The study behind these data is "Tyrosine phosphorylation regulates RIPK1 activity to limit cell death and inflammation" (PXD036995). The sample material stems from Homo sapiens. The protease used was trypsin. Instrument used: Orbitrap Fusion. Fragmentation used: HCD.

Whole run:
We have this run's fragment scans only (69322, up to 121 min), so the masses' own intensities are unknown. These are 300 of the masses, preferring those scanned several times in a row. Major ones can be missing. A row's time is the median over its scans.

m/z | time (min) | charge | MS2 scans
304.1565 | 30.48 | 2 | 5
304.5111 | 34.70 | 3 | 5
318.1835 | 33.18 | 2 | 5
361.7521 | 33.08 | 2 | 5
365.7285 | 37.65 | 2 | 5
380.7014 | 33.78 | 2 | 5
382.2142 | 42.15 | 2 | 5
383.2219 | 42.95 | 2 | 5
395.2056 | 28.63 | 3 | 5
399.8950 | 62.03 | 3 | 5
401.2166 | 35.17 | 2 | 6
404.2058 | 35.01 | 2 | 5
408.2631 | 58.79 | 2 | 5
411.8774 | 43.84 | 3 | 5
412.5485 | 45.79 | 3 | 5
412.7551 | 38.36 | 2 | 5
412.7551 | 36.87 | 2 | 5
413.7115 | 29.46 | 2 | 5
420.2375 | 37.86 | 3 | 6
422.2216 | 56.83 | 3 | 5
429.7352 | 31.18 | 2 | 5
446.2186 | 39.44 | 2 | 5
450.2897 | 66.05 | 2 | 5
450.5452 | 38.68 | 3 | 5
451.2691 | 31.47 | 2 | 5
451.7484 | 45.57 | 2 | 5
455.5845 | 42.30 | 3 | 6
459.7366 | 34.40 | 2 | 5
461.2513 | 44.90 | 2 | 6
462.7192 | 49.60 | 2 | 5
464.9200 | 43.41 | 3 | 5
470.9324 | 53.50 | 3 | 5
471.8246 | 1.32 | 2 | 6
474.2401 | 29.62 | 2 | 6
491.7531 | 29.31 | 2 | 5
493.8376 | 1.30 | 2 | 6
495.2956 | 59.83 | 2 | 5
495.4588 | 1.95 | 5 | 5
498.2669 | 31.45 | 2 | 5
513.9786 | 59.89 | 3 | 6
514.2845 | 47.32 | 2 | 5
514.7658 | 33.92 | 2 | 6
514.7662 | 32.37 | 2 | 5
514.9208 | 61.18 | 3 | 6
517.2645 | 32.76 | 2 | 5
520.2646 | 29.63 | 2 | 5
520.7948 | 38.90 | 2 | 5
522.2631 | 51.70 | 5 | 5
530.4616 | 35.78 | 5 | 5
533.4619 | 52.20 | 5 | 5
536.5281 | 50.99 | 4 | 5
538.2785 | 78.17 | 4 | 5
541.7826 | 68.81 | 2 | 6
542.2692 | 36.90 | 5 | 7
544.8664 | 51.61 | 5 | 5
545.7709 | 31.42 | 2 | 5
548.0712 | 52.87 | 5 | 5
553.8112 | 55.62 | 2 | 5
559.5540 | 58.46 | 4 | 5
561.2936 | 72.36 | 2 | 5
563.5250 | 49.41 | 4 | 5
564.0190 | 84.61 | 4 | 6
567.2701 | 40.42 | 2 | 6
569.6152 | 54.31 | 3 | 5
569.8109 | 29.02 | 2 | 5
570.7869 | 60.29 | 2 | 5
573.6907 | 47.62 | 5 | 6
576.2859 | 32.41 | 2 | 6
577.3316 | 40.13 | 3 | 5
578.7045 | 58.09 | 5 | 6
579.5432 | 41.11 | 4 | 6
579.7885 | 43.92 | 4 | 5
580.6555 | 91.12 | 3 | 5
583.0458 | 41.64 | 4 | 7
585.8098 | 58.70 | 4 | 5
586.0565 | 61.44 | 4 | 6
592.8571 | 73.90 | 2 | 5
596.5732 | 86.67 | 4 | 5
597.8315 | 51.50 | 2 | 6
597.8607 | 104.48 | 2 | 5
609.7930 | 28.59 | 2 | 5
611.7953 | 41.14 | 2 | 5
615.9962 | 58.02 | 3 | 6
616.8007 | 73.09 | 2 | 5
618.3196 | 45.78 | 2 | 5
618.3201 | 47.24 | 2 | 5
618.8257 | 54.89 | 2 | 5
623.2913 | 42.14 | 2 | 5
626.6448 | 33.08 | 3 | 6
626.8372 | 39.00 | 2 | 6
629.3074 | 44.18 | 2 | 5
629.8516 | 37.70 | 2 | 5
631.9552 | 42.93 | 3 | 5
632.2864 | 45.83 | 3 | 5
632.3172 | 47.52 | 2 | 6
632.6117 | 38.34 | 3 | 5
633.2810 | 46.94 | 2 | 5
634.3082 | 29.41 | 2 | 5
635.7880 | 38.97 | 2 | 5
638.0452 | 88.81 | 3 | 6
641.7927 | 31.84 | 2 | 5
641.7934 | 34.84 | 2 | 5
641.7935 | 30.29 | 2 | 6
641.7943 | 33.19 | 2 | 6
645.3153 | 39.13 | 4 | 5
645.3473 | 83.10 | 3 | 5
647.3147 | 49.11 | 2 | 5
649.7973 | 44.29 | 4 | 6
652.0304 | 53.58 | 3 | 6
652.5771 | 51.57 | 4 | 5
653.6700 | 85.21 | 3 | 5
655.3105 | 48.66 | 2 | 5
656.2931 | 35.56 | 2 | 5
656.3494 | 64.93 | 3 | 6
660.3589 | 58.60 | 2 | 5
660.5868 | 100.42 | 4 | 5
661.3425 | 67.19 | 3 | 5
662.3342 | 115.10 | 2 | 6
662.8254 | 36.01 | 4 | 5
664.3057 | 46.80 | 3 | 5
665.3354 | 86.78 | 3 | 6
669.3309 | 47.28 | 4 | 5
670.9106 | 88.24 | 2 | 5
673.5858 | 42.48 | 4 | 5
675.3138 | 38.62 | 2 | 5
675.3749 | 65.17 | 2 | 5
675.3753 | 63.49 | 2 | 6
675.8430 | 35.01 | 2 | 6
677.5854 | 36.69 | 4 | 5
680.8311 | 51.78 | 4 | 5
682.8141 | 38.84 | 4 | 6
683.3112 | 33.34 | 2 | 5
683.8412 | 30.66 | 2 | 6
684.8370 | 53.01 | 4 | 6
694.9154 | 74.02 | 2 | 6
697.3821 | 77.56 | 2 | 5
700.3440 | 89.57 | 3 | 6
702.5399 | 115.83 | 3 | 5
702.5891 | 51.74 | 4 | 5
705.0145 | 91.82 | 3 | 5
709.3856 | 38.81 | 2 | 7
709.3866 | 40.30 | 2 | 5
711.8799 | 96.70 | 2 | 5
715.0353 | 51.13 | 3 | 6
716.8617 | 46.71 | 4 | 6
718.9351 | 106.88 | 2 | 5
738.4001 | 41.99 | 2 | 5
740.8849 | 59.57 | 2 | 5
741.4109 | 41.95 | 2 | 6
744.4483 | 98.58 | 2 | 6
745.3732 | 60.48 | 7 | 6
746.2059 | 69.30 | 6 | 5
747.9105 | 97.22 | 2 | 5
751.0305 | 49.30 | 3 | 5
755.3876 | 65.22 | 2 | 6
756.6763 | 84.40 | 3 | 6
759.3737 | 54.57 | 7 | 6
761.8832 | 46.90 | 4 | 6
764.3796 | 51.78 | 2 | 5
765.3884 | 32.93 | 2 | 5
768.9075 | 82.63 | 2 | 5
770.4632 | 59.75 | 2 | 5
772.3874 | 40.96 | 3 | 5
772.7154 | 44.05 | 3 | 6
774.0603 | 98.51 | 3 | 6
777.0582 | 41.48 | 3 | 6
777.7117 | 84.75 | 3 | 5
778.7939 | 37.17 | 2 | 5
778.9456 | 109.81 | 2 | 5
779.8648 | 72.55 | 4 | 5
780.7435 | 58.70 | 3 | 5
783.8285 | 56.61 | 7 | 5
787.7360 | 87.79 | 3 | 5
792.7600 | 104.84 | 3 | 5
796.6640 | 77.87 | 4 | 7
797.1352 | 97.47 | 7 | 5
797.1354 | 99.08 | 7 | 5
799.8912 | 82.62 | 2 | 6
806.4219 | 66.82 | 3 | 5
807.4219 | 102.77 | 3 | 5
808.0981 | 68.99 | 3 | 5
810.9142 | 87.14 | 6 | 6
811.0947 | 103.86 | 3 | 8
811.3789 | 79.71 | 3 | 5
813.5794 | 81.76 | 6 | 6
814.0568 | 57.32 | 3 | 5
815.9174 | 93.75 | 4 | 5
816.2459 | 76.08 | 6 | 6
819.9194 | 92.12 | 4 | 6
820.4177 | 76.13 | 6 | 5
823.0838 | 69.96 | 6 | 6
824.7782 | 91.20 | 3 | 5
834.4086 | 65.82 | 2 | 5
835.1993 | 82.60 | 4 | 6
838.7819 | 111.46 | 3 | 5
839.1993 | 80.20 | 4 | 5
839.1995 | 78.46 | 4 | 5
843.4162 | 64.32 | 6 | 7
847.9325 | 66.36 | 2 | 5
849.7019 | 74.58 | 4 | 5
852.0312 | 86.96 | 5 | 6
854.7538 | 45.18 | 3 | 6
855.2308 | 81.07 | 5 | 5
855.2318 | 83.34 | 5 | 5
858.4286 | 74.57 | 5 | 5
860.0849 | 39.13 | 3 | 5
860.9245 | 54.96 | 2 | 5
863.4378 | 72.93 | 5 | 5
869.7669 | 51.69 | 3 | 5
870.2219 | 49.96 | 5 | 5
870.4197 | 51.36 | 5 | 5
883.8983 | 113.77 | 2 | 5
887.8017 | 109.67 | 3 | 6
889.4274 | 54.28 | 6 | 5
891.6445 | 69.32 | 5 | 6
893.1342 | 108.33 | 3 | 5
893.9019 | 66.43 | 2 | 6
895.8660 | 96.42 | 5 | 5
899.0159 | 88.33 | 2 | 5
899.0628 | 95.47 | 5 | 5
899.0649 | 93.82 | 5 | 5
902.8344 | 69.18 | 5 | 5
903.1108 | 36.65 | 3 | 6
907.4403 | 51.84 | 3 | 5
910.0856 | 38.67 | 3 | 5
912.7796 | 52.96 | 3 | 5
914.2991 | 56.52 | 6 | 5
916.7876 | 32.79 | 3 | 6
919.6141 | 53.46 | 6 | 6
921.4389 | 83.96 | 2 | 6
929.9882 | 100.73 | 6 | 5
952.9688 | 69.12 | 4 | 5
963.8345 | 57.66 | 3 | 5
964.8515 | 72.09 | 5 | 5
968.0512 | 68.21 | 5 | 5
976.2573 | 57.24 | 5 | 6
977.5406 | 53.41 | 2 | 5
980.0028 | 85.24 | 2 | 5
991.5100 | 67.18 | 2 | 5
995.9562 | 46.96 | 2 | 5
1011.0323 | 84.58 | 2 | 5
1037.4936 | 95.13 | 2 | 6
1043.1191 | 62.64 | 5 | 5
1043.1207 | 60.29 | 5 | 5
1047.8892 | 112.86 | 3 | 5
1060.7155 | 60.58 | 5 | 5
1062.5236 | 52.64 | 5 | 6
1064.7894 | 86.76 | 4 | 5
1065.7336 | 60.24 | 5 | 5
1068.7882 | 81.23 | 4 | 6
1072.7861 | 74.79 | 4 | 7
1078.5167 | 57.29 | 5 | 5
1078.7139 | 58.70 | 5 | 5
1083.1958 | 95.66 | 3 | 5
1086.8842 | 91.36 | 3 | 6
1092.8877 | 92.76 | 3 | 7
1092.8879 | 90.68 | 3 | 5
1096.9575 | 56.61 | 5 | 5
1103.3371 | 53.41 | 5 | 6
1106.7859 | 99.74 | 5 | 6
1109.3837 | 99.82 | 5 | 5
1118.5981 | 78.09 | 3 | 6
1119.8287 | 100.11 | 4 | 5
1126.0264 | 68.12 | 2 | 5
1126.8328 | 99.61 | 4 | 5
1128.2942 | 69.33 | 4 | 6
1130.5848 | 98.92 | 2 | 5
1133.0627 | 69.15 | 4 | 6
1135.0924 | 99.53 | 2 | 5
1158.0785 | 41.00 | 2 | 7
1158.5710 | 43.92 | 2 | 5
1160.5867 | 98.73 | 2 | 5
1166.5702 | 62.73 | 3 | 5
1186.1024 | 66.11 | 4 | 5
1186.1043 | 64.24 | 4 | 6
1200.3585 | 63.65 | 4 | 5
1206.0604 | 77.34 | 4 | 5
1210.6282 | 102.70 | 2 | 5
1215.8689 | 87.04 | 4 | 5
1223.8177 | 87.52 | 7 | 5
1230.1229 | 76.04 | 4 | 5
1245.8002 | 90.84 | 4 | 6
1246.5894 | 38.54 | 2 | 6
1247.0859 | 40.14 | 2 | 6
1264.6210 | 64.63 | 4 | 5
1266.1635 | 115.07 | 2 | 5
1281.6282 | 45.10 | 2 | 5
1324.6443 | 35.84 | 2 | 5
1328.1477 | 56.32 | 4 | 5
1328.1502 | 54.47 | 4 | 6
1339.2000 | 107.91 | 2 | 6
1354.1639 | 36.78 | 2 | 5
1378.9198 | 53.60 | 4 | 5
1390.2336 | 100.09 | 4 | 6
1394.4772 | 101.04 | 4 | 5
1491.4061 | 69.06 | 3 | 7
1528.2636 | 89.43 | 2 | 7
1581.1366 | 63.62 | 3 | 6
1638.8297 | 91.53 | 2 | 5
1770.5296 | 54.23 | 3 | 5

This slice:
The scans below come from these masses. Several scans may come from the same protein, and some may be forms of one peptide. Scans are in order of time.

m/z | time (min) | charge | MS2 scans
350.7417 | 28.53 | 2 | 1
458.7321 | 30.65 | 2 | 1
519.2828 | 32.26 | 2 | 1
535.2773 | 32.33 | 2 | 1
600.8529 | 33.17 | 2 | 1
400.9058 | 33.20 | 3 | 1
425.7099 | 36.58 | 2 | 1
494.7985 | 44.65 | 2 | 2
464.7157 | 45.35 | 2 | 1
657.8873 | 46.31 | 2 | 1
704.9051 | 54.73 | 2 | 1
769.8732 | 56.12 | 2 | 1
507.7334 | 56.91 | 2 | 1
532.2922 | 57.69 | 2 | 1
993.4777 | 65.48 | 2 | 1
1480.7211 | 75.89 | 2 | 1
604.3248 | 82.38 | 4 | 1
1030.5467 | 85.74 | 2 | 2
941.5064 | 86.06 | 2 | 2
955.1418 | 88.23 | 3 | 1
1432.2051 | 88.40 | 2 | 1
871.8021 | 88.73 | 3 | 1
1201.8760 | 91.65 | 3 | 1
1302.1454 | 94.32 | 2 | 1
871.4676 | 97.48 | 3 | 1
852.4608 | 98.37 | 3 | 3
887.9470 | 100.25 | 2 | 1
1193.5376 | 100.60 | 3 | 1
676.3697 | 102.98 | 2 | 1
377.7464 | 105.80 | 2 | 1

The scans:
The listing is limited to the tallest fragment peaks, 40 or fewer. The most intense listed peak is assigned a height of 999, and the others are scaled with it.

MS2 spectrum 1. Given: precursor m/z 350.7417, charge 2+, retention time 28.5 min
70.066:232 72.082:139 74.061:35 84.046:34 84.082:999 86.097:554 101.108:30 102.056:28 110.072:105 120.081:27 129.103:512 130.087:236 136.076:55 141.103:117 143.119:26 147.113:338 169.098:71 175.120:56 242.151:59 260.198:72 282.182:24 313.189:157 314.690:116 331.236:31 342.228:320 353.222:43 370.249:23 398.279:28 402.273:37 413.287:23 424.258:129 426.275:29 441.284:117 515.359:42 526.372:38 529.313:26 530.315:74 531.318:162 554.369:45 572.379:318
Fragment assignments: 147.113 (y_1) | 260.198 (y_2) | 331.236 (y_3) | 402.273 (y_4) | 515.359 (y_5) | 572.379 (y_6) | 370.249 (b_4) | 441.284 (b_5) | 554.369 (b_6) | 129.103 (y_1-18) | 130.087 (y_1-17) | 169.098 (b_2-17) | 282.182 (b_3-17) | 353.222 (b_4-17) | 424.258 (b_5-17) | 101.108 (a_1) | 413.287 (a_5) | 526.372 (a_6) | 342.228 (precursor-17^2+) | 242.151 (int. GLA) | 313.189 (int. GLAA) | 84.082 (imm(K-17)) | 86.097 (imm(L/I))
First choice: KGLAAIK
Confidence in the match: 99%
Source protein: Trifunctional purine biosynthetic protein adenosine-3 (GART, P22102)

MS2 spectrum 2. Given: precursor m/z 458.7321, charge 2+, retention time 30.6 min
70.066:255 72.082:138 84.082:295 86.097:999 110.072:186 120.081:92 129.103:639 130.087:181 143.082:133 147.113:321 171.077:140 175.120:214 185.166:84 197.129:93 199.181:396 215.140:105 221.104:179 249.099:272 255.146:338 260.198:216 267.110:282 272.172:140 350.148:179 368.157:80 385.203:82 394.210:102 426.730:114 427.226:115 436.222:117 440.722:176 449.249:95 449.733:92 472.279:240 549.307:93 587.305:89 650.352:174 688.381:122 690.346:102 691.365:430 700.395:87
Fragment assignments: 147.113 (y_1) | 436.222 (y_3) | 549.307 (y_4) | 650.352 (y_5) | 394.210 (y_6^2+) | 267.110 (b_2) | 368.157 (b_3) | 129.103 (y_1-18) | 130.087 (y_1-17) | 385.203 (y_6-18^2+) | 249.099 (b_2-18) | 350.148 (b_3-18) | 84.082 (imm(K-17)) | 86.097 (imm(L/I)) | 110.072 (imm(H))
First choice: EHTLAW[Dioxidation]K
Confidence in the match: 90%
Source protein: Trifunctional purine biosynthetic protein adenosine-3 (GART, P22102)

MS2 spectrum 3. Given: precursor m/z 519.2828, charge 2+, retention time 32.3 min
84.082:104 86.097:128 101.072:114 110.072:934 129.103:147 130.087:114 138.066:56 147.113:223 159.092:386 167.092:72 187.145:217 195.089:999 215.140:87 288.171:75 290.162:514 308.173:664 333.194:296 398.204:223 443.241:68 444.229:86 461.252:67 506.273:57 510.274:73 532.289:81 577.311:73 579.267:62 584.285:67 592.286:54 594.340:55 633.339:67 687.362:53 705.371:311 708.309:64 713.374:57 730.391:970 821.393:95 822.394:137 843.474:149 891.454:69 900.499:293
Fragment assignments: 147.113 (y_1) | 333.194 (y_2) | 461.252 (y_3) | 532.289 (y_4) | 633.339 (y_5) | 730.391 (y_6) | 843.474 (y_7) | 900.499 (y_8) | 195.089 (b_2) | 308.173 (b_3) | 506.273 (b_5) | 577.311 (b_6) | 705.371 (b_7) | 891.454 (b_8) | 129.103 (y_1-18) | 130.087 (y_1-17) | 443.241 (y_3-18) | 444.229 (y_3-17) | 290.162 (b_3-18) | 687.362 (b_7-18) | 167.092 (a_2) | 510.274 (precursor-18^2+) | 398.204 (int. PTAQ) | 584.285 (int. PTAQW) | 84.082 (imm(K-17)) | 86.097 (imm(L/I)) | 101.072 (imm(Q)) | 110.072 (imm(H)) | 159.092 (imm(W))
First choice: HGIPTAQWK
Confidence in the match: 99%
Source protein: Trifunctional purine biosynthetic protein adenosine-3 (GART, P22102)

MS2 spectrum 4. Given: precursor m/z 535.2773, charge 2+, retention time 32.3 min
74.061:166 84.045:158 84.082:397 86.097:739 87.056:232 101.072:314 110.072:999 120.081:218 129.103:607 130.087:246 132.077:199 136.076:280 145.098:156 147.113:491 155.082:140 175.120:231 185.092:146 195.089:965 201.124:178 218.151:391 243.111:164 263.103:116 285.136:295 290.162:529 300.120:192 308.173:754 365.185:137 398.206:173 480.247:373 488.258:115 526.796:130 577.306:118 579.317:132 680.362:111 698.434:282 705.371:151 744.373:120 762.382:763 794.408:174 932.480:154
Compared with scan 3, this peptide measures about 31.99 Da heavier. Recurring here: scan 3's b_2, b_3, b_6, b_7 and y_1. Moved by the same mass: scan 3's y_2 to 365.185, y_6 to 762.382, y_8 to 932.480.
Fragment assignments: 147.113 (y_1) | 365.185 (y_2) | 762.382 (y_6) | 932.480 (y_8) | 195.089 (b_2) | 308.173 (b_3) | 577.306 (b_6) | 705.371 (b_7) | 129.103 (y_1-18) | 130.087 (y_1-17) | 744.373 (y_6-18) | 290.162 (b_3-18) | 398.206 (int. PTAQ) | 74.061 (imm(T)) | 84.045 (imm(Q-17)) | 84.082 (imm(K-17)) | 86.097 (imm(L/I)) | 101.072 (imm(Q)) | 110.072 (imm(H))
First choice: HGIPTAQW[Dioxidation]K
Confidence in the match: 90%
Source protein: Trifunctional purine biosynthetic protein adenosine-3 (GART, P22102)

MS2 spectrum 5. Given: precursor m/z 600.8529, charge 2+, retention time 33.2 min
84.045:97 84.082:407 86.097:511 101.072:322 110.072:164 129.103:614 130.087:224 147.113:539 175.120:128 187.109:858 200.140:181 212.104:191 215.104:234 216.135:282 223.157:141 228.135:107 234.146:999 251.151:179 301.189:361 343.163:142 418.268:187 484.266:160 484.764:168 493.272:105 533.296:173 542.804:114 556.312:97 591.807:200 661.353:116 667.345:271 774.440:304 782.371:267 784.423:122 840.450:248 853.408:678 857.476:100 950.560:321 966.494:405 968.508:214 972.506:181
Fragment assignments: 175.120 (y_1) | 950.560 (y_8) | 251.151 (b_2) | 223.157 (a_2) | 84.045 (imm(Q-17)) | 86.097 (imm(L/I)) | 101.072 (imm(Q)) | 110.072 (imm(H))
First choice: HLGHVQQLLR
Confidence in the match: 45%
Not ruled out: QIGLKNEASLK - 10%
Another sequence also explains some of the peaks.
Source protein: Serine/threonine-protein kinase N3 (PKN3, Q6P5Z2), if the peptide is right

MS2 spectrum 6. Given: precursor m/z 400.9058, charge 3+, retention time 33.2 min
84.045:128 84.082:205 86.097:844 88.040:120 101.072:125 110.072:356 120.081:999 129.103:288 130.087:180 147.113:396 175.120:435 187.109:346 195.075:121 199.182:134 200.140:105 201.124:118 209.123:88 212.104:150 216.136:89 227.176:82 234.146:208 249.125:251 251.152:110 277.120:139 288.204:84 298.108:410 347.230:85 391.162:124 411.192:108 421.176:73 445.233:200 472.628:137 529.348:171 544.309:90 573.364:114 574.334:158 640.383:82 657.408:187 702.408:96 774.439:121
Fragment assignments: 175.120 (y_1) | 288.204 (y_2) | 529.348 (y_4) | 657.408 (y_5) | 251.152 (b_2) | 445.233 (b_4) | 640.383 (y_5-17) | 84.045 (imm(Q-17)) | 86.097 (imm(L/I)) | 101.072 (imm(Q)) | 110.072 (imm(H))
First choice: HLGHVQQLLR
Confidence in the match: 99%
Source protein: Serine/threonine-protein kinase N3 (PKN3, Q6P5Z2)

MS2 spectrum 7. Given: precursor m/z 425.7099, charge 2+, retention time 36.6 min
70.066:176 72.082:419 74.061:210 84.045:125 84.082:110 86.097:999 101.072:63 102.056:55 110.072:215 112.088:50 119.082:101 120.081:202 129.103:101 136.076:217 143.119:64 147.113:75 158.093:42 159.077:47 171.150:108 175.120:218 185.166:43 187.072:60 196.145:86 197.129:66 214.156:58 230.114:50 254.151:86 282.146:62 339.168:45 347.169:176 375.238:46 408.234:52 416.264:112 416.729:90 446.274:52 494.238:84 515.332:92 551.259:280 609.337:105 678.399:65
Fragment assignments: 175.120 (y_1) | 347.169 (y_3) | 494.238 (y_4) | 551.259 (y_5) | 187.072 (b_2) | 158.093 (y_1-17) | 282.146 (b_3-18) | 339.168 (b_4-18) | 102.056 (a_1) | 159.077 (a_2) | 84.045 (imm(E-18)) | 86.097 (imm(L/I)) | 112.088 (imm(R-17)) | 120.081 (imm(F))
First choice: EGIGFGDR
Confidence in the match: 99%
Source protein: Serine/threonine-protein kinase N3 (PKN3, Q6P5Z2)

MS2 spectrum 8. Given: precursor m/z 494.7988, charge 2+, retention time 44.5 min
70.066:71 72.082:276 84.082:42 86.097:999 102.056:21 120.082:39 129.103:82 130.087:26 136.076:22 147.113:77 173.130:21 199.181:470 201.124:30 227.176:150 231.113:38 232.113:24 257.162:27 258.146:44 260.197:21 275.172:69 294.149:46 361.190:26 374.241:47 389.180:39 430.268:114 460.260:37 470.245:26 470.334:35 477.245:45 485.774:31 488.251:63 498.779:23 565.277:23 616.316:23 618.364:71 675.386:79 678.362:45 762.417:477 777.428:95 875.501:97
Fragment assignments: 147.113 (y_1) | 275.172 (y_2) | 374.241 (y_3) | 618.364 (y_5) | 675.386 (y_6) | 762.417 (y_7) | 875.501 (y_8) | 227.176 (b_2) | 129.103 (y_1-18) | 130.087 (y_1-17) | 257.162 (y_2-18) | 258.146 (y_2-17) | 199.181 (a_2) | 173.130 (int. LS-28) | 201.124 (int. LS) | 70.066 (imm(P)) | 72.082 (imm(V)) | 84.082 (imm(K-17)) | 86.097 (imm(L/I)) | 120.082 (imm(F))
First choice: ILSGPFVQK
Confidence in the match: 99%
Source protein: Trifunctional purine biosynthetic protein adenosine-3 (GART, P22102)

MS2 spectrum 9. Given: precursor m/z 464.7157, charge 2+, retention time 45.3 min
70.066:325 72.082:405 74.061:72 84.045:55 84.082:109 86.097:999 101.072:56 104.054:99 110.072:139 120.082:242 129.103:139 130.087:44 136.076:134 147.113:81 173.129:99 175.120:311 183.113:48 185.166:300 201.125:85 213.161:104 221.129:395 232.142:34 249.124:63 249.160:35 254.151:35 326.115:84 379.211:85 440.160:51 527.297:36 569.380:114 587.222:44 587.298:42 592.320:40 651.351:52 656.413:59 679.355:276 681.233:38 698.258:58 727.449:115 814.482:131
Fragment assignments: 175.120 (y_1) | 326.115 (y_2) | 440.160 (y_3) | 587.222 (y_4) | 213.161 (b_2) | 698.258 (y_5-18) | 185.166 (a_2) | 72.082 (imm(V)) | 84.045 (imm(E-18)) | 86.097 (imm(L/I)) | 120.082 (imm(F))
First choice: VLEFNC[Trioxidation]R
Confidence in the match: 75%
Source protein: Trifunctional purine biosynthetic protein adenosine-3 (GART, P22102), if the peptide is right

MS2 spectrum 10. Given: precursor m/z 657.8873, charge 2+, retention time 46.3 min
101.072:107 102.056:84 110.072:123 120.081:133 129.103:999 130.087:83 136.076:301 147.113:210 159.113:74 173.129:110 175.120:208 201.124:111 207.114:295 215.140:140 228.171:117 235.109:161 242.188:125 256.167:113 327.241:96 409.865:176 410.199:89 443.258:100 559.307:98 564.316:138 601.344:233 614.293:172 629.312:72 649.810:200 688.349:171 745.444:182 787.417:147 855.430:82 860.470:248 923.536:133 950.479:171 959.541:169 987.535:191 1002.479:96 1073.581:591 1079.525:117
Fragment assignments: 175.120 (y_1) | 745.444 (y_6) | 860.470 (y_7) | 959.541 (y_8) | 1073.581 (y_9) | 601.344 (y_10^2+) | 242.188 (b_2)
First choice: IKNVDC[Propionamide]VLLAR
Confidence in the match: 70%
Source protein: S-methyl-5'-thioadenosine phosphorylase (MTAP, Q13126), if the peptide is right

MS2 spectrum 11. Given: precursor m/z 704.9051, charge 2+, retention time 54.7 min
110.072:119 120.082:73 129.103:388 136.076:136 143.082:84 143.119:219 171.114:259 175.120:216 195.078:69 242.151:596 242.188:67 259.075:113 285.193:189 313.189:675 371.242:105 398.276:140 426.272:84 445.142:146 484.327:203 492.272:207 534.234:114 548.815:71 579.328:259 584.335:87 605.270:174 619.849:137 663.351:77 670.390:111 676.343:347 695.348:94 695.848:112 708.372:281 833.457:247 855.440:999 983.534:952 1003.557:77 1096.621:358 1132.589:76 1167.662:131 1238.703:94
Fragment assignments: 175.120 (y_1) | 579.328 (y_5) | 708.372 (y_6) | 855.440 (y_7) | 983.534 (y_8) | 492.272 (y_8^2+) | 1096.621 (y_9) | 548.815 (y_9^2+) | 1167.662 (y_10) | 584.335 (y_10^2+) | 1238.703 (y_11) | 619.849 (y_11^2+) | 171.114 (b_2) | 242.151 (b_3) | 313.189 (b_4) | 426.272 (b_5) | 143.119 (a_2) | 285.193 (a_4) | 398.276 (a_5) | 143.082 (int. AA) | 242.188 (int. IK) | 120.082 (imm(F)) | 136.076 (imm(Y))
First choice: GLAAIKFEGAIYR
Confidence in the match: 99%
Source protein: Trifunctional purine biosynthetic protein adenosine-3 (GART, P22102)
Likely interfering peptide: QM[Oxidation]EGIYADIPVR (2+, m/z 704.35): 371.242 (y_3) | 484.327 (y_4) | 670.390 (y_6) | 833.457 (y_7) | 1003.557 (y_9)

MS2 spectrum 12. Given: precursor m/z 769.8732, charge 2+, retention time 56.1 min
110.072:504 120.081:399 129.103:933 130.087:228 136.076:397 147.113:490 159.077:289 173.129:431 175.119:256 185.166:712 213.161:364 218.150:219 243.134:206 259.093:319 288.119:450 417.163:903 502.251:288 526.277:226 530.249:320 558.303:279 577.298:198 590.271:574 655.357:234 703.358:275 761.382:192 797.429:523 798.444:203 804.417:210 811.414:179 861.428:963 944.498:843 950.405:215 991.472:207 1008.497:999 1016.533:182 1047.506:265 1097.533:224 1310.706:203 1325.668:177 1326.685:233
Fragment assignments: nothing assigned
First choice: unassigned

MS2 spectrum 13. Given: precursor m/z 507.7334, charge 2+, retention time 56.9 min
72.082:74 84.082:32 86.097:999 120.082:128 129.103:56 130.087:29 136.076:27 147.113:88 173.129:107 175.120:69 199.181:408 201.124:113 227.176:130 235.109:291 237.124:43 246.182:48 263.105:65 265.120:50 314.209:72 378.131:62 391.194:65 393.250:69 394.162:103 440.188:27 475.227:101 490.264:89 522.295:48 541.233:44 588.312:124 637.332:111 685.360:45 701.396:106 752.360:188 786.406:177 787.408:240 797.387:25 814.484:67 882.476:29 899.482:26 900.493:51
Fragment assignments: 175.120 (y_1) | 391.194 (y_3) | 490.264 (y_4) | 637.332 (y_5) | 752.360 (y_6) | 263.105 (b_2) | 378.131 (b_3) | 237.124 (y_4-17^2+) | 235.109 (a_2) | 72.082 (imm(V)) | 120.082 (imm(F))
First choice: DFDFVSER
Confidence in the match: 99%
Source protein: Serine/threonine-protein kinase N3 (PKN3, Q6P5Z2)
Likely interfering peptide: LLTYEFVK (2+, m/z 506.79): 147.113 (y_1) | 227.176 (b_2) | 246.182 (y_2) | 393.250 (y_3) | 522.295 (y_4) | 685.360 (y_5) | 786.406 (y_6)

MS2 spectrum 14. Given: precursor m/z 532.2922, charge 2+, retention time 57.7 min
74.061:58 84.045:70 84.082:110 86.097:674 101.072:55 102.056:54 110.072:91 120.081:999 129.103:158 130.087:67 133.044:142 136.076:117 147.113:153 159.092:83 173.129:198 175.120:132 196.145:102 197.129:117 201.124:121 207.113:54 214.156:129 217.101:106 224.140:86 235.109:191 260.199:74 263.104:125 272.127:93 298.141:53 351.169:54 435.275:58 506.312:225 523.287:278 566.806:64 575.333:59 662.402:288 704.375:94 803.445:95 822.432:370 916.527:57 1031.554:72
Fragment assignments: 175.120 (y_1) | 435.275 (y_3) | 506.312 (y_4) | 662.402 (y_6) | 822.432 (y_7) | 224.140 (b_2-18) | 101.072 (a_1) | 214.156 (a_2) | 523.287 (precursor-18^2+) | 84.045 (imm(Q-17)) | 86.097 (imm(L/I)) | 120.081 (imm(F)) | 133.044 (imm(C(cam)))
First choice: QLC[Carbamidomethyl]GVAFLR
Confidence in the match: 99%
Source protein: Serine/threonine-protein kinase N3 (PKN3, Q6P5Z2)
Likely interfering peptide: FDSLTDLVEHYKK (3+, m/z 532.28): 147.113 (y_1) | 263.104 (b_2) | 575.333 (y_4) | 704.375 (y_5) | 803.445 (y_6) | 916.527 (y_7) | 1031.554 (y_8)

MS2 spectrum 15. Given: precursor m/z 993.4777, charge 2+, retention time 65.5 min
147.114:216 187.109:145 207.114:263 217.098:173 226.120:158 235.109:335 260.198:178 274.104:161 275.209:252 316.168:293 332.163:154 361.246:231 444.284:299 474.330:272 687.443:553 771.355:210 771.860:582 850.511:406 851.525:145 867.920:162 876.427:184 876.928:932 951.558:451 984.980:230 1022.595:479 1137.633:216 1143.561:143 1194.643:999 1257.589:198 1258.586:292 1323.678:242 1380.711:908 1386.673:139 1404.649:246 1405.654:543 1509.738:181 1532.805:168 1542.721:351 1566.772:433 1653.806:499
Fragment assignments: 147.114 (y_1) | 275.209 (y_2) | 1257.589 (y_11) | 1404.649 (y_12) | 771.355 (y_13^2+) | 876.427 (y_15^2+) | 235.109 (b_2) | 332.163 (b_3) | 867.920 (y_15-17^2+) | 217.098 (b_2-18) | 207.114 (a_2) | 1258.586 (y_11 isotope)
First choice: SFPLHFDENSFFAGDKK
Confidence in the match: 90%
Source protein: ERO1-like protein alpha (ERO1A, Q96HE7)

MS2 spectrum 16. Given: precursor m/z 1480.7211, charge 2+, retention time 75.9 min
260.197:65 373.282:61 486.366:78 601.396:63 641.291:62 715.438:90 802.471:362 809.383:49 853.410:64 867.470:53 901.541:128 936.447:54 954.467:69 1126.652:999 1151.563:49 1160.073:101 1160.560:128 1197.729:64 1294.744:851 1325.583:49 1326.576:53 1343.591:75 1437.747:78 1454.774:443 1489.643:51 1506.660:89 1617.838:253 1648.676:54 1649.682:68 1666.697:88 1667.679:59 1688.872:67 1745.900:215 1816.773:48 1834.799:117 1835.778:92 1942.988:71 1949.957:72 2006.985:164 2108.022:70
Fragment assignments: 260.197 (y_2) | 373.282 (y_3) | 486.366 (y_4) | 601.396 (y_5) | 715.438 (y_6) | 802.471 (y_7) | 901.541 (y_8) | 1126.652 (y_10) | 1294.744 (y_12) | 1454.774 (y_13) | 1617.838 (y_14) | 1688.872 (y_15) | 1745.900 (y_16) | 1949.957 (y_18) | 2006.985 (y_19) | 2108.022 (y_20) | 1160.073 (y_22^2+) | 853.410 (b_9) | 954.467 (b_10) | 1343.591 (b_15) | 1506.660 (b_16) | 1666.697 (b_17) | 1437.747 (y_13-17) | 1942.988 (y_19-64) | 936.447 (b_10-18) | 1325.583 (b_15-18) | 1326.576 (b_15-17) | 1489.643 (b_16-17) | 1648.676 (b_17-18) | 1816.773 (b_19-18) | 641.291 (int. PQVSND) | 1649.682 (b_17-18 isotope)
First choice: LLEGDGGPNTGGM[Oxidation]GAYC[Carbamidomethyl]PAPQVSNDLLLK
Confidence in the match: 99%
Source protein: Trifunctional purine biosynthetic protein adenosine-3 (GART, P22102)

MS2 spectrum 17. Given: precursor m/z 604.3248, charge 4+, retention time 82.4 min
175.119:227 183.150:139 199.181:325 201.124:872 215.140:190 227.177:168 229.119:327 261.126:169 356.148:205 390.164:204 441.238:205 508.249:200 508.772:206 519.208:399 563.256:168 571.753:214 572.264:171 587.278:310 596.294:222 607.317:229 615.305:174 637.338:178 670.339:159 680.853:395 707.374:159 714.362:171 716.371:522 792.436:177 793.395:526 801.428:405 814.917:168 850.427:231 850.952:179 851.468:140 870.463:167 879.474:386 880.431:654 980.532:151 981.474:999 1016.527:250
Fragment assignments: 175.119 (y_1) | 792.436 (y_7) | 879.474 (y_8) | 1016.527 (y_9) | 508.772 (y_9^2+) | 637.338 (y_12^2+) | 680.853 (y_13^2+) | 716.371 (y_14^2+) | 801.428 (y_16^2+) | 850.952 (y_17^2+) | 215.140 (b_2) | 615.305 (b_6) | 714.362 (b_7) | 870.463 (b_9) | 707.374 (y_14-18^2+)
First choice: ITEGDVVVGIASSGLHSNGFSLVR
Confidence in the match: 99%
Source protein: Trifunctional purine biosynthetic protein adenosine-3 (GART, P22102)
Likely interfering peptide: DLTSWVTEMK (2+, m/z 605.30): 229.119 (b_2) | 508.249 (y_4) | 607.317 (y_5) | 793.395 (y_6) | 880.431 (y_7) | 981.474 (y_8)

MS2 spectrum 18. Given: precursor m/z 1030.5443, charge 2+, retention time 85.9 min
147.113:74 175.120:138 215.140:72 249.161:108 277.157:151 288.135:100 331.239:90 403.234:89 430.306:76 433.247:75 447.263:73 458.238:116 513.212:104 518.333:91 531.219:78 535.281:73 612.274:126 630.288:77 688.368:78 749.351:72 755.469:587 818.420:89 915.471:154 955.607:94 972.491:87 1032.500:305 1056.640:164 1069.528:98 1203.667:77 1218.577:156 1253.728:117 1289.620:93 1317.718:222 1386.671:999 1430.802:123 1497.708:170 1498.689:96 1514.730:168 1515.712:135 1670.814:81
Fragment assignments: nothing assigned
First choice: no reliable match

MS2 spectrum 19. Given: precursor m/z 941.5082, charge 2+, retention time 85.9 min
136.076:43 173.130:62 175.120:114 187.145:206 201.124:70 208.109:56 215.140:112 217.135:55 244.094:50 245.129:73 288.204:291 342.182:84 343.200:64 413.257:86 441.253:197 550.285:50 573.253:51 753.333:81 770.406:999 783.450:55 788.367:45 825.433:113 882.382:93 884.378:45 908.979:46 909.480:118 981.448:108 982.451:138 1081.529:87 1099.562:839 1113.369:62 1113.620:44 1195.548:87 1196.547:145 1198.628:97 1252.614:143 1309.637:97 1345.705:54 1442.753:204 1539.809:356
Fragment assignments: 175.120 (y_1) | 288.204 (y_2) | 1099.562 (y_10) | 550.285 (y_10^2+) | 1198.628 (y_11) | 1345.705 (y_12) | 1442.753 (y_13) | 1539.809 (y_14) | 770.406 (y_14^2+) | 215.140 (b_2) | 343.200 (b_3) | 783.450 (b_7) | 825.433 (y_15-18^2+) | 187.145 (a_2) | 217.135 (int. PF-28) | 245.129 (int. PF) | 342.182 (int. PPF) | 441.253 (int. PPFV)
First choice: TIQPPFVPTLC[Carbamidomethyl]GPADLR
Confidence in the match: 99%
Source protein: Serine/threonine-protein kinase N3 (PKN3, Q6P5Z2)

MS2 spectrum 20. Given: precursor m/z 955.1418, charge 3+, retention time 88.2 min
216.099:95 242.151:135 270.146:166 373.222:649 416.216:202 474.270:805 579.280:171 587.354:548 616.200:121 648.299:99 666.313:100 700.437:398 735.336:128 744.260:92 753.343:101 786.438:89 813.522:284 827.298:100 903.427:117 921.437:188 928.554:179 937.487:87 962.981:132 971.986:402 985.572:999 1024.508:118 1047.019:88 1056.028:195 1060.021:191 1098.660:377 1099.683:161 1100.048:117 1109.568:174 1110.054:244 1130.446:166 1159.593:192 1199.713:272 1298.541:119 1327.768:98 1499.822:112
Fragment assignments: 373.222 (y_3) | 474.270 (y_4) | 587.354 (y_5) | 700.437 (y_6) | 813.522 (y_7) | 928.554 (y_8) | 985.572 (y_9) | 1098.660 (y_10) | 1199.713 (y_11) | 1327.768 (y_12) | 1499.822 (y_14) | 971.986 (y_18^2+) | 1056.028 (y_20^2+) | 416.216 (b_4) | 579.280 (b_5) | 666.313 (b_6) | 753.343 (b_7) | 921.437 (b_9) | 962.981 (y_18-18^2+) | 1047.019 (y_20-18^2+) | 270.146 (b_3-18) | 648.299 (b_6-18) | 735.336 (b_7-18) | 903.427 (b_9-18) | 242.151 (int. LQ)
First choice: SSLQYSSPAPDGC[Propionamide]GDQTLGDLLLTPTR
Confidence in the match: 70%
Source protein: Trifunctional purine biosynthetic protein adenosine-3 (GART, P22102), if the peptide is right

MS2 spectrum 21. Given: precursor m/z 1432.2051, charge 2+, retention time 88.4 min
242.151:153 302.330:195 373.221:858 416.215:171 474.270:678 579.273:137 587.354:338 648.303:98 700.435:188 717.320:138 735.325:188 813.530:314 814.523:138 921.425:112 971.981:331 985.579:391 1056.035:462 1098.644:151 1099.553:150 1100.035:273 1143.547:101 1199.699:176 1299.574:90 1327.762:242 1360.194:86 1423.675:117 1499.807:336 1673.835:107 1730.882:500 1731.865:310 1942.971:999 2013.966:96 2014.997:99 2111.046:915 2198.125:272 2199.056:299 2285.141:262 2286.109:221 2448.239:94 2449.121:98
Fragment assignments: 373.221 (y_3) | 474.270 (y_4) | 587.354 (y_5) | 700.435 (y_6) | 813.530 (y_7) | 985.579 (y_9) | 1098.644 (y_10) | 1199.699 (y_11) | 1327.762 (y_12) | 1499.807 (y_14) | 1673.835 (y_15) | 1730.882 (y_16) | 1942.971 (y_18) | 971.981 (y_18^2+) | 2013.966 (y_19) | 2111.046 (y_20) | 1056.035 (y_20^2+) | 1099.553 (y_21^2+) | 2285.141 (y_22) | 416.215 (b_4) | 579.273 (b_5) | 921.425 (b_9) | 648.303 (b_6-18) | 735.325 (b_7-18) | 1423.675 (precursor-17^2+) | 242.151 (int. LQ)
First choice: SSLQYSSPAPDGC[Propionamide]GDQTLGDLLLTPTR
Confidence in the match: 90%
Source protein: Trifunctional purine biosynthetic protein adenosine-3 (GART, P22102)

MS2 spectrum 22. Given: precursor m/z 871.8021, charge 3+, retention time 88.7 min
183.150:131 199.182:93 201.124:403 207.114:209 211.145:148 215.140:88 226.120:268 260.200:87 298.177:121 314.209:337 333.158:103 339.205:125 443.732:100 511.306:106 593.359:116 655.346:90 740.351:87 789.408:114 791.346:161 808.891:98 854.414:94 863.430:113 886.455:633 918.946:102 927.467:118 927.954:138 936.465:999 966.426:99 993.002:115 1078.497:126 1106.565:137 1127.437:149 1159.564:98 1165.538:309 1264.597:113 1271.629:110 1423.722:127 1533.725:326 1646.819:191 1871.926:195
Fragment assignments: nothing assigned
First choice: unknown

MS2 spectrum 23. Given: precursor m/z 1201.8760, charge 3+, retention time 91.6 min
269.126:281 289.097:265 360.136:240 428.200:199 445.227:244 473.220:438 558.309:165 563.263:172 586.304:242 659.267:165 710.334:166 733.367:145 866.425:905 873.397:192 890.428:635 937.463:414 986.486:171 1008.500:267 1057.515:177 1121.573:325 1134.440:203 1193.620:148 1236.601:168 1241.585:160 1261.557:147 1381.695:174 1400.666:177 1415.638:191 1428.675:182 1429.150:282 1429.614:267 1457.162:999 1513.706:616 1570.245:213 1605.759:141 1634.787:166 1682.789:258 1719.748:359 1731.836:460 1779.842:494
Fragment assignments: nothing assigned
First choice: unknown

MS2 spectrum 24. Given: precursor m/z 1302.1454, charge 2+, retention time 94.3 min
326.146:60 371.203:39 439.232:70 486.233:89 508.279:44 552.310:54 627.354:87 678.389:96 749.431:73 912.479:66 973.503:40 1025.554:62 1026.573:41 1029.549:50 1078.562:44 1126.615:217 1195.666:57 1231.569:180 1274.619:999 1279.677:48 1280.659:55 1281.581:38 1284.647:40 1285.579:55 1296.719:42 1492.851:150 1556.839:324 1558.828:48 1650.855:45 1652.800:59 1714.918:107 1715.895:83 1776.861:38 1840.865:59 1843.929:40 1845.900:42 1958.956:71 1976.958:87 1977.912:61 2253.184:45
Fragment assignments: 508.279 (y_4) | 678.389 (y_6) | 749.431 (y_7) | 912.479 (y_8) | 1025.554 (y_9) | 1195.666 (y_11) | 1296.719 (y_12) | 1556.839 (y_14) | 1714.918 (y_16) | 1843.929 (y_17) | 1279.677 (y_12-17)
First choice: TVDGMQQEGTPYTGILYAGIM[Oxidation]LTK
Confidence in the match: 90%
Source protein: Trifunctional purine biosynthetic protein adenosine-3 (GART, P22102)

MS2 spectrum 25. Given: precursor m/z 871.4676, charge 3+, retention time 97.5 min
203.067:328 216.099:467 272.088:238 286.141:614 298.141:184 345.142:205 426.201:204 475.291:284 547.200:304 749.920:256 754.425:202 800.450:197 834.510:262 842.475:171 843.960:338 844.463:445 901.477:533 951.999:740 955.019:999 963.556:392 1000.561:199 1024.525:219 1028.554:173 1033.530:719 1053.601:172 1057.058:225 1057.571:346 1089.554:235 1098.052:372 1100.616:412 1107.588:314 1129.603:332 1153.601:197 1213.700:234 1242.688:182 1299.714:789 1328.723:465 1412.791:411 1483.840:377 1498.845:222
Fragment assignments: 754.425 (y_7) | 1000.561 (y_9) | 1129.603 (y_10) | 1242.688 (y_11) | 1299.714 (y_12) | 1412.791 (y_13) | 1483.840 (y_14) | 955.019 (y_18^2+) | 1028.554 (y_19^2+) | 1057.058 (y_20^2+) | 1107.588 (y_21^2+) | 286.141 (b_3) | 298.141 (int. PEA) | 426.201 (int. PEAQ)
First choice: GVEITGFPEAQALGLEVFH[Carbamidomethyl]AGTALK
Confidence in the match: 60%
Not ruled out: GVEITGFPEAQALGLEVFHAGTALK[Carbamidomethyl] - 5%
The fragments leave the site open.
Source protein: Trifunctional purine biosynthetic protein adenosine-3 (GART, P22102), if the peptide is right

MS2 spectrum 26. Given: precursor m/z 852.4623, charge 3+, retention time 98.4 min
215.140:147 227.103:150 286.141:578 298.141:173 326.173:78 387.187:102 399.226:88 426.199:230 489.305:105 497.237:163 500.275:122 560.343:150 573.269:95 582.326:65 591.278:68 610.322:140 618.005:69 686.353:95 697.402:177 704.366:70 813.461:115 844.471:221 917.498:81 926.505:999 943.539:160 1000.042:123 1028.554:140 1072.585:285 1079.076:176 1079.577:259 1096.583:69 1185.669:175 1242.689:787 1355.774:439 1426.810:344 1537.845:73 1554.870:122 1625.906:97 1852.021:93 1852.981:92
Fragment assignments: 489.305 (y_5) | 560.343 (y_6) | 697.402 (y_7) | 844.471 (y_8) | 943.539 (y_9) | 1072.585 (y_10) | 1185.669 (y_11) | 1242.689 (y_12) | 1355.774 (y_13) | 1426.810 (y_14) | 1554.870 (y_15) | 1625.906 (y_16) | 813.461 (y_16^2+) | 926.505 (y_18^2+) | 1000.042 (y_19^2+) | 1028.554 (y_20^2+) | 1079.076 (y_21^2+) | 286.141 (b_3) | 399.226 (b_4) | 500.275 (b_5) | 704.366 (b_7) | 1537.845 (y_15-17) | 917.498 (y_18-18^2+) | 686.353 (b_7-18) | 215.140 (int. IT) | 227.103 (int. PE) | 298.141 (int. PEA) | 426.199 (int. PEAQ) | 497.237 (int. PEAQA) | 610.322 (int. PEAQAL) | 1079.577 (y_21^2+ isotope)
First choice: GVEITGFPEAQALGLEVFHAGTALK
Confidence in the match: 99%
Source protein: Trifunctional purine biosynthetic protein adenosine-3 (GART, P22102)

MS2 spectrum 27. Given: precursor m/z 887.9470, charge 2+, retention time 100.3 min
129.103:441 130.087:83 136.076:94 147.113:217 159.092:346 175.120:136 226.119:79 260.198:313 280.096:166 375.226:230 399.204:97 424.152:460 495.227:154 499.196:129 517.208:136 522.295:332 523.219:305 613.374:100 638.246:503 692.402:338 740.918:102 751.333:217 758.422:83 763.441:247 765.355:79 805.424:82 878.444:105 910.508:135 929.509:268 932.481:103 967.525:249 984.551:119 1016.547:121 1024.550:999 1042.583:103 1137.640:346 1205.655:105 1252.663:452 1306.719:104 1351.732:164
Fragment assignments: 147.113 (y_1) | 260.198 (y_2) | 375.226 (y_3) | 522.295 (y_4) | 692.402 (y_6) | 763.441 (y_7) | 910.508 (y_8) | 967.525 (y_9) | 1024.550 (y_10) | 1137.640 (y_11) | 1252.663 (y_12) | 1351.732 (y_13) | 424.152 (b_4) | 523.219 (b_5) | 638.246 (b_6) | 751.333 (b_7) | 129.103 (y_1-18) | 130.087 (y_1-17) | 495.227 (a_5) | 280.096 (int. C[Trioxidation]K)
First choice: SGC[Trioxidation]KVDLGGFAGLFDLK
Confidence in the match: 80%
Source protein: Trifunctional purine biosynthetic protein adenosine-3 (GART, P22102), if the peptide is right

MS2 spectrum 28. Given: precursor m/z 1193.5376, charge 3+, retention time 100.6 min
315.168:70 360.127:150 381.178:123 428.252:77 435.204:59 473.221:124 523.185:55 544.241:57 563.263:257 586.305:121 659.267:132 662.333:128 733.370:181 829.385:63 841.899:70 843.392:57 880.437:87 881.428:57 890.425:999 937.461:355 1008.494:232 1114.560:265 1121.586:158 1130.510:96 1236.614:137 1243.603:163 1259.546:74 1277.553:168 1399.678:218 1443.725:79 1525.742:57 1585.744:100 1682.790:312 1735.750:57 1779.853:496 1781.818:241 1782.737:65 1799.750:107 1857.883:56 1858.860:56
Fragment assignments: 435.204 (y_3) | 563.263 (y_5) | 662.333 (y_6) | 733.370 (y_7) | 880.437 (y_8) | 937.461 (y_9) | 1008.494 (y_10) | 1121.586 (y_11) | 1236.614 (y_12) | 1399.678 (y_13) | 1585.744 (y_15) | 1682.790 (y_16) | 841.899 (y_16^2+) | 1779.853 (y_17) | 890.425 (y_17^2+) | 473.221 (b_5) | 586.305 (b_6) | 829.385 (b_9) | 1130.510 (b_12) | 1277.553 (b_13) | 1799.750 (b_17) | 881.428 (y_17-18^2+) | 1259.546 (b_13-18) | 360.127 (int. M[Oxidation]PD) | 381.178 (int. PPGE) | 523.185 (int. PDM[Oxidation]Y) | 544.241 (int. PPGEY) | 659.267 (int. PPGEYD)
First choice: AGC[Carbamidomethyl]ALLGGETAEM[Oxidation]PDM[Oxidation]YPPGEYDLAGFAVGAMER
Confidence in the match: 99%
Source protein: Trifunctional purine biosynthetic protein adenosine-3 (GART, P22102)
Likely interfering peptide: NSLLIAPMPTASTAQILGNNESIEPYTSNIYTR (3+, m/z 1193.94): 315.168 (b_3) | 428.252 (b_4) | 1114.560 (y_9) | 1243.603 (y_10) | 1443.725 (y_12)

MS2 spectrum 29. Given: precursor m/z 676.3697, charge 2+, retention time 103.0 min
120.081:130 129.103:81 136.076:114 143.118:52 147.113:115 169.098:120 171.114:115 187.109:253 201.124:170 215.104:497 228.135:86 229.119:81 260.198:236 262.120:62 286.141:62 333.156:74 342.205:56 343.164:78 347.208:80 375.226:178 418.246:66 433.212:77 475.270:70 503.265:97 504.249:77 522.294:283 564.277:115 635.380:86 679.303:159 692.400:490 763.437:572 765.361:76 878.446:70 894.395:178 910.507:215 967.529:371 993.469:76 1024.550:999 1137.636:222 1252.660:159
Fragment assignments: 147.113 (y_1) | 260.198 (y_2) | 375.226 (y_3) | 522.294 (y_4) | 635.380 (y_5) | 692.400 (y_6) | 763.437 (y_7) | 910.507 (y_8) | 967.529 (y_9) | 1024.550 (y_10) | 1137.636 (y_11) | 1252.660 (y_12) | 215.104 (b_2) | 129.103 (y_1-18) | 187.109 (a_2) | 143.118 (int. LG-28) | 171.114 (int. LG) | 201.124 (int. DL-28) | 228.135 (int. LGG) | 229.119 (int. DL) | 262.120 (int. GGF) | 286.141 (int. DLG) | 333.156 (int. GGFA) | 343.164 (int. DLGG) | 433.212 (int. GLFD) | 120.081 (imm(F))
First choice: VDLGGFAGLFDLK
Confidence in the match: 99%
Source protein: Trifunctional purine biosynthetic protein adenosine-3 (GART, P22102)

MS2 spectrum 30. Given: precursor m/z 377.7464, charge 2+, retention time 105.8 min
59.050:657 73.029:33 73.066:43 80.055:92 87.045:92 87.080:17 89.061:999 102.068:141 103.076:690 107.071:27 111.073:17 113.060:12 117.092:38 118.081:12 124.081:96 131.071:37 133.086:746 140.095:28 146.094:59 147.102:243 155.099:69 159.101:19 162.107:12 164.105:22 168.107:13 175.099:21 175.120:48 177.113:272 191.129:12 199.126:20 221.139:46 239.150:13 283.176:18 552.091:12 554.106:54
Fragment assignments: nothing assigned
First choice: not identified

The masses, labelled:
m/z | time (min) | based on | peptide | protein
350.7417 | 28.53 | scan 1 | KGLAAIK | GART
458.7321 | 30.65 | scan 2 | EHTLAW[Dioxidation]K | GART
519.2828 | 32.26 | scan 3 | HGIPTAQWK | GART
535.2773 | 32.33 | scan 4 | HGIPTAQW[Dioxidation]K | GART
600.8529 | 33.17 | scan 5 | HLGHVQQLLR (only a guess) | PKN3, if the peptide is right
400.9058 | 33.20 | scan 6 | HLGHVQQLLR | PKN3
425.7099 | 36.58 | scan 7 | EGIGFGDR | PKN3
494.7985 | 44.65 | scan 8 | ILSGPFVQK | GART
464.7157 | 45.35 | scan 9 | VLEFNC[Trioxidation]R (uncertain) | GART, if the peptide is right
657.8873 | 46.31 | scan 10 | IKNVDC[Propionamide]VLLAR (uncertain) | MTAP, if the peptide is right
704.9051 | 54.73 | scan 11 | GLAAIKFEGAIYR | GART
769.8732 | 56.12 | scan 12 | unlabelled | -
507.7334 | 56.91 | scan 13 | DFDFVSER | PKN3
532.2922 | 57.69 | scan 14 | QLC[Carbamidomethyl]GVAFLR | PKN3
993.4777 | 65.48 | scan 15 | SFPLHFDENSFFAGDKK | ERO1A
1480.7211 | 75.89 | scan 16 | LLEGDGGPNTGGM[Oxidation]GAYC[Carbamidomethyl]PAPQVSNDLLLK | GART
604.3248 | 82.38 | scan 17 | ITEGDVVVGIASSGLHSNGFSLVR | GART
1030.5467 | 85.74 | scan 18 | unlabelled | -
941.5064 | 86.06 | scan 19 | TIQPPFVPTLC[Carbamidomethyl]GPADLR | PKN3
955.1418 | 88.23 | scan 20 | SSLQYSSPAPDGC[Propionamide]GDQTLGDLLLTPTR (uncertain) | GART, if the peptide is right
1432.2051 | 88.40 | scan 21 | SSLQYSSPAPDGC[Propionamide]GDQTLGDLLLTPTR | GART
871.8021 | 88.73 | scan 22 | unlabelled | -
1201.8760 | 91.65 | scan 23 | unlabelled | -
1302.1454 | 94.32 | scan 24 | TVDGMQQEGTPYTGILYAGIM[Oxidation]LTK | GART
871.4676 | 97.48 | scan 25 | GVEITGFPEAQALGLEVFH[Carbamidomethyl]AGTALK (uncertain) | GART, if the peptide is right
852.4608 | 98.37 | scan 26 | GVEITGFPEAQALGLEVFHAGTALK | GART
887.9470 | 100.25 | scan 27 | SGC[Trioxidation]KVDLGGFAGLFDLK (uncertain) | GART, if the peptide is right
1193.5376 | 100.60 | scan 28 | AGC[Carbamidomethyl]ALLGGETAEM[Oxidation]PDM[Oxidation]YPPGEYDLAGFAVGAMER | GART
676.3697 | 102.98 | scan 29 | VDLGGFAGLFDLK | GART
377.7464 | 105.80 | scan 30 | unlabelled | -

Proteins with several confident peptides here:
- Scans 1, 2, 3, 4, 8, 11, 16, 17, 21, 24, 26, 28 and 29: 12 peptides of Trifunctional purine biosynthetic protein adenosine-3 (GART, P22102). These scans cover residues 14-20, 117-125, 221-249, 258-281, 351-375, 405-418, 468-480, 562-595, 605-628, 634-660 and 898-906 of its 1010 residues. Scans 9, 20, 25 and 27 may belong here too.
- Scans 6, 7, 13, 14 and 19: 5 peptides of Serine/threonine-protein kinase N3 (PKN3, Q6P5Z2). These scans cover residues 49-58, 379-387, 708-715, 830-846 and 878-885 of its 889 residues. Scan 5 may belong here too.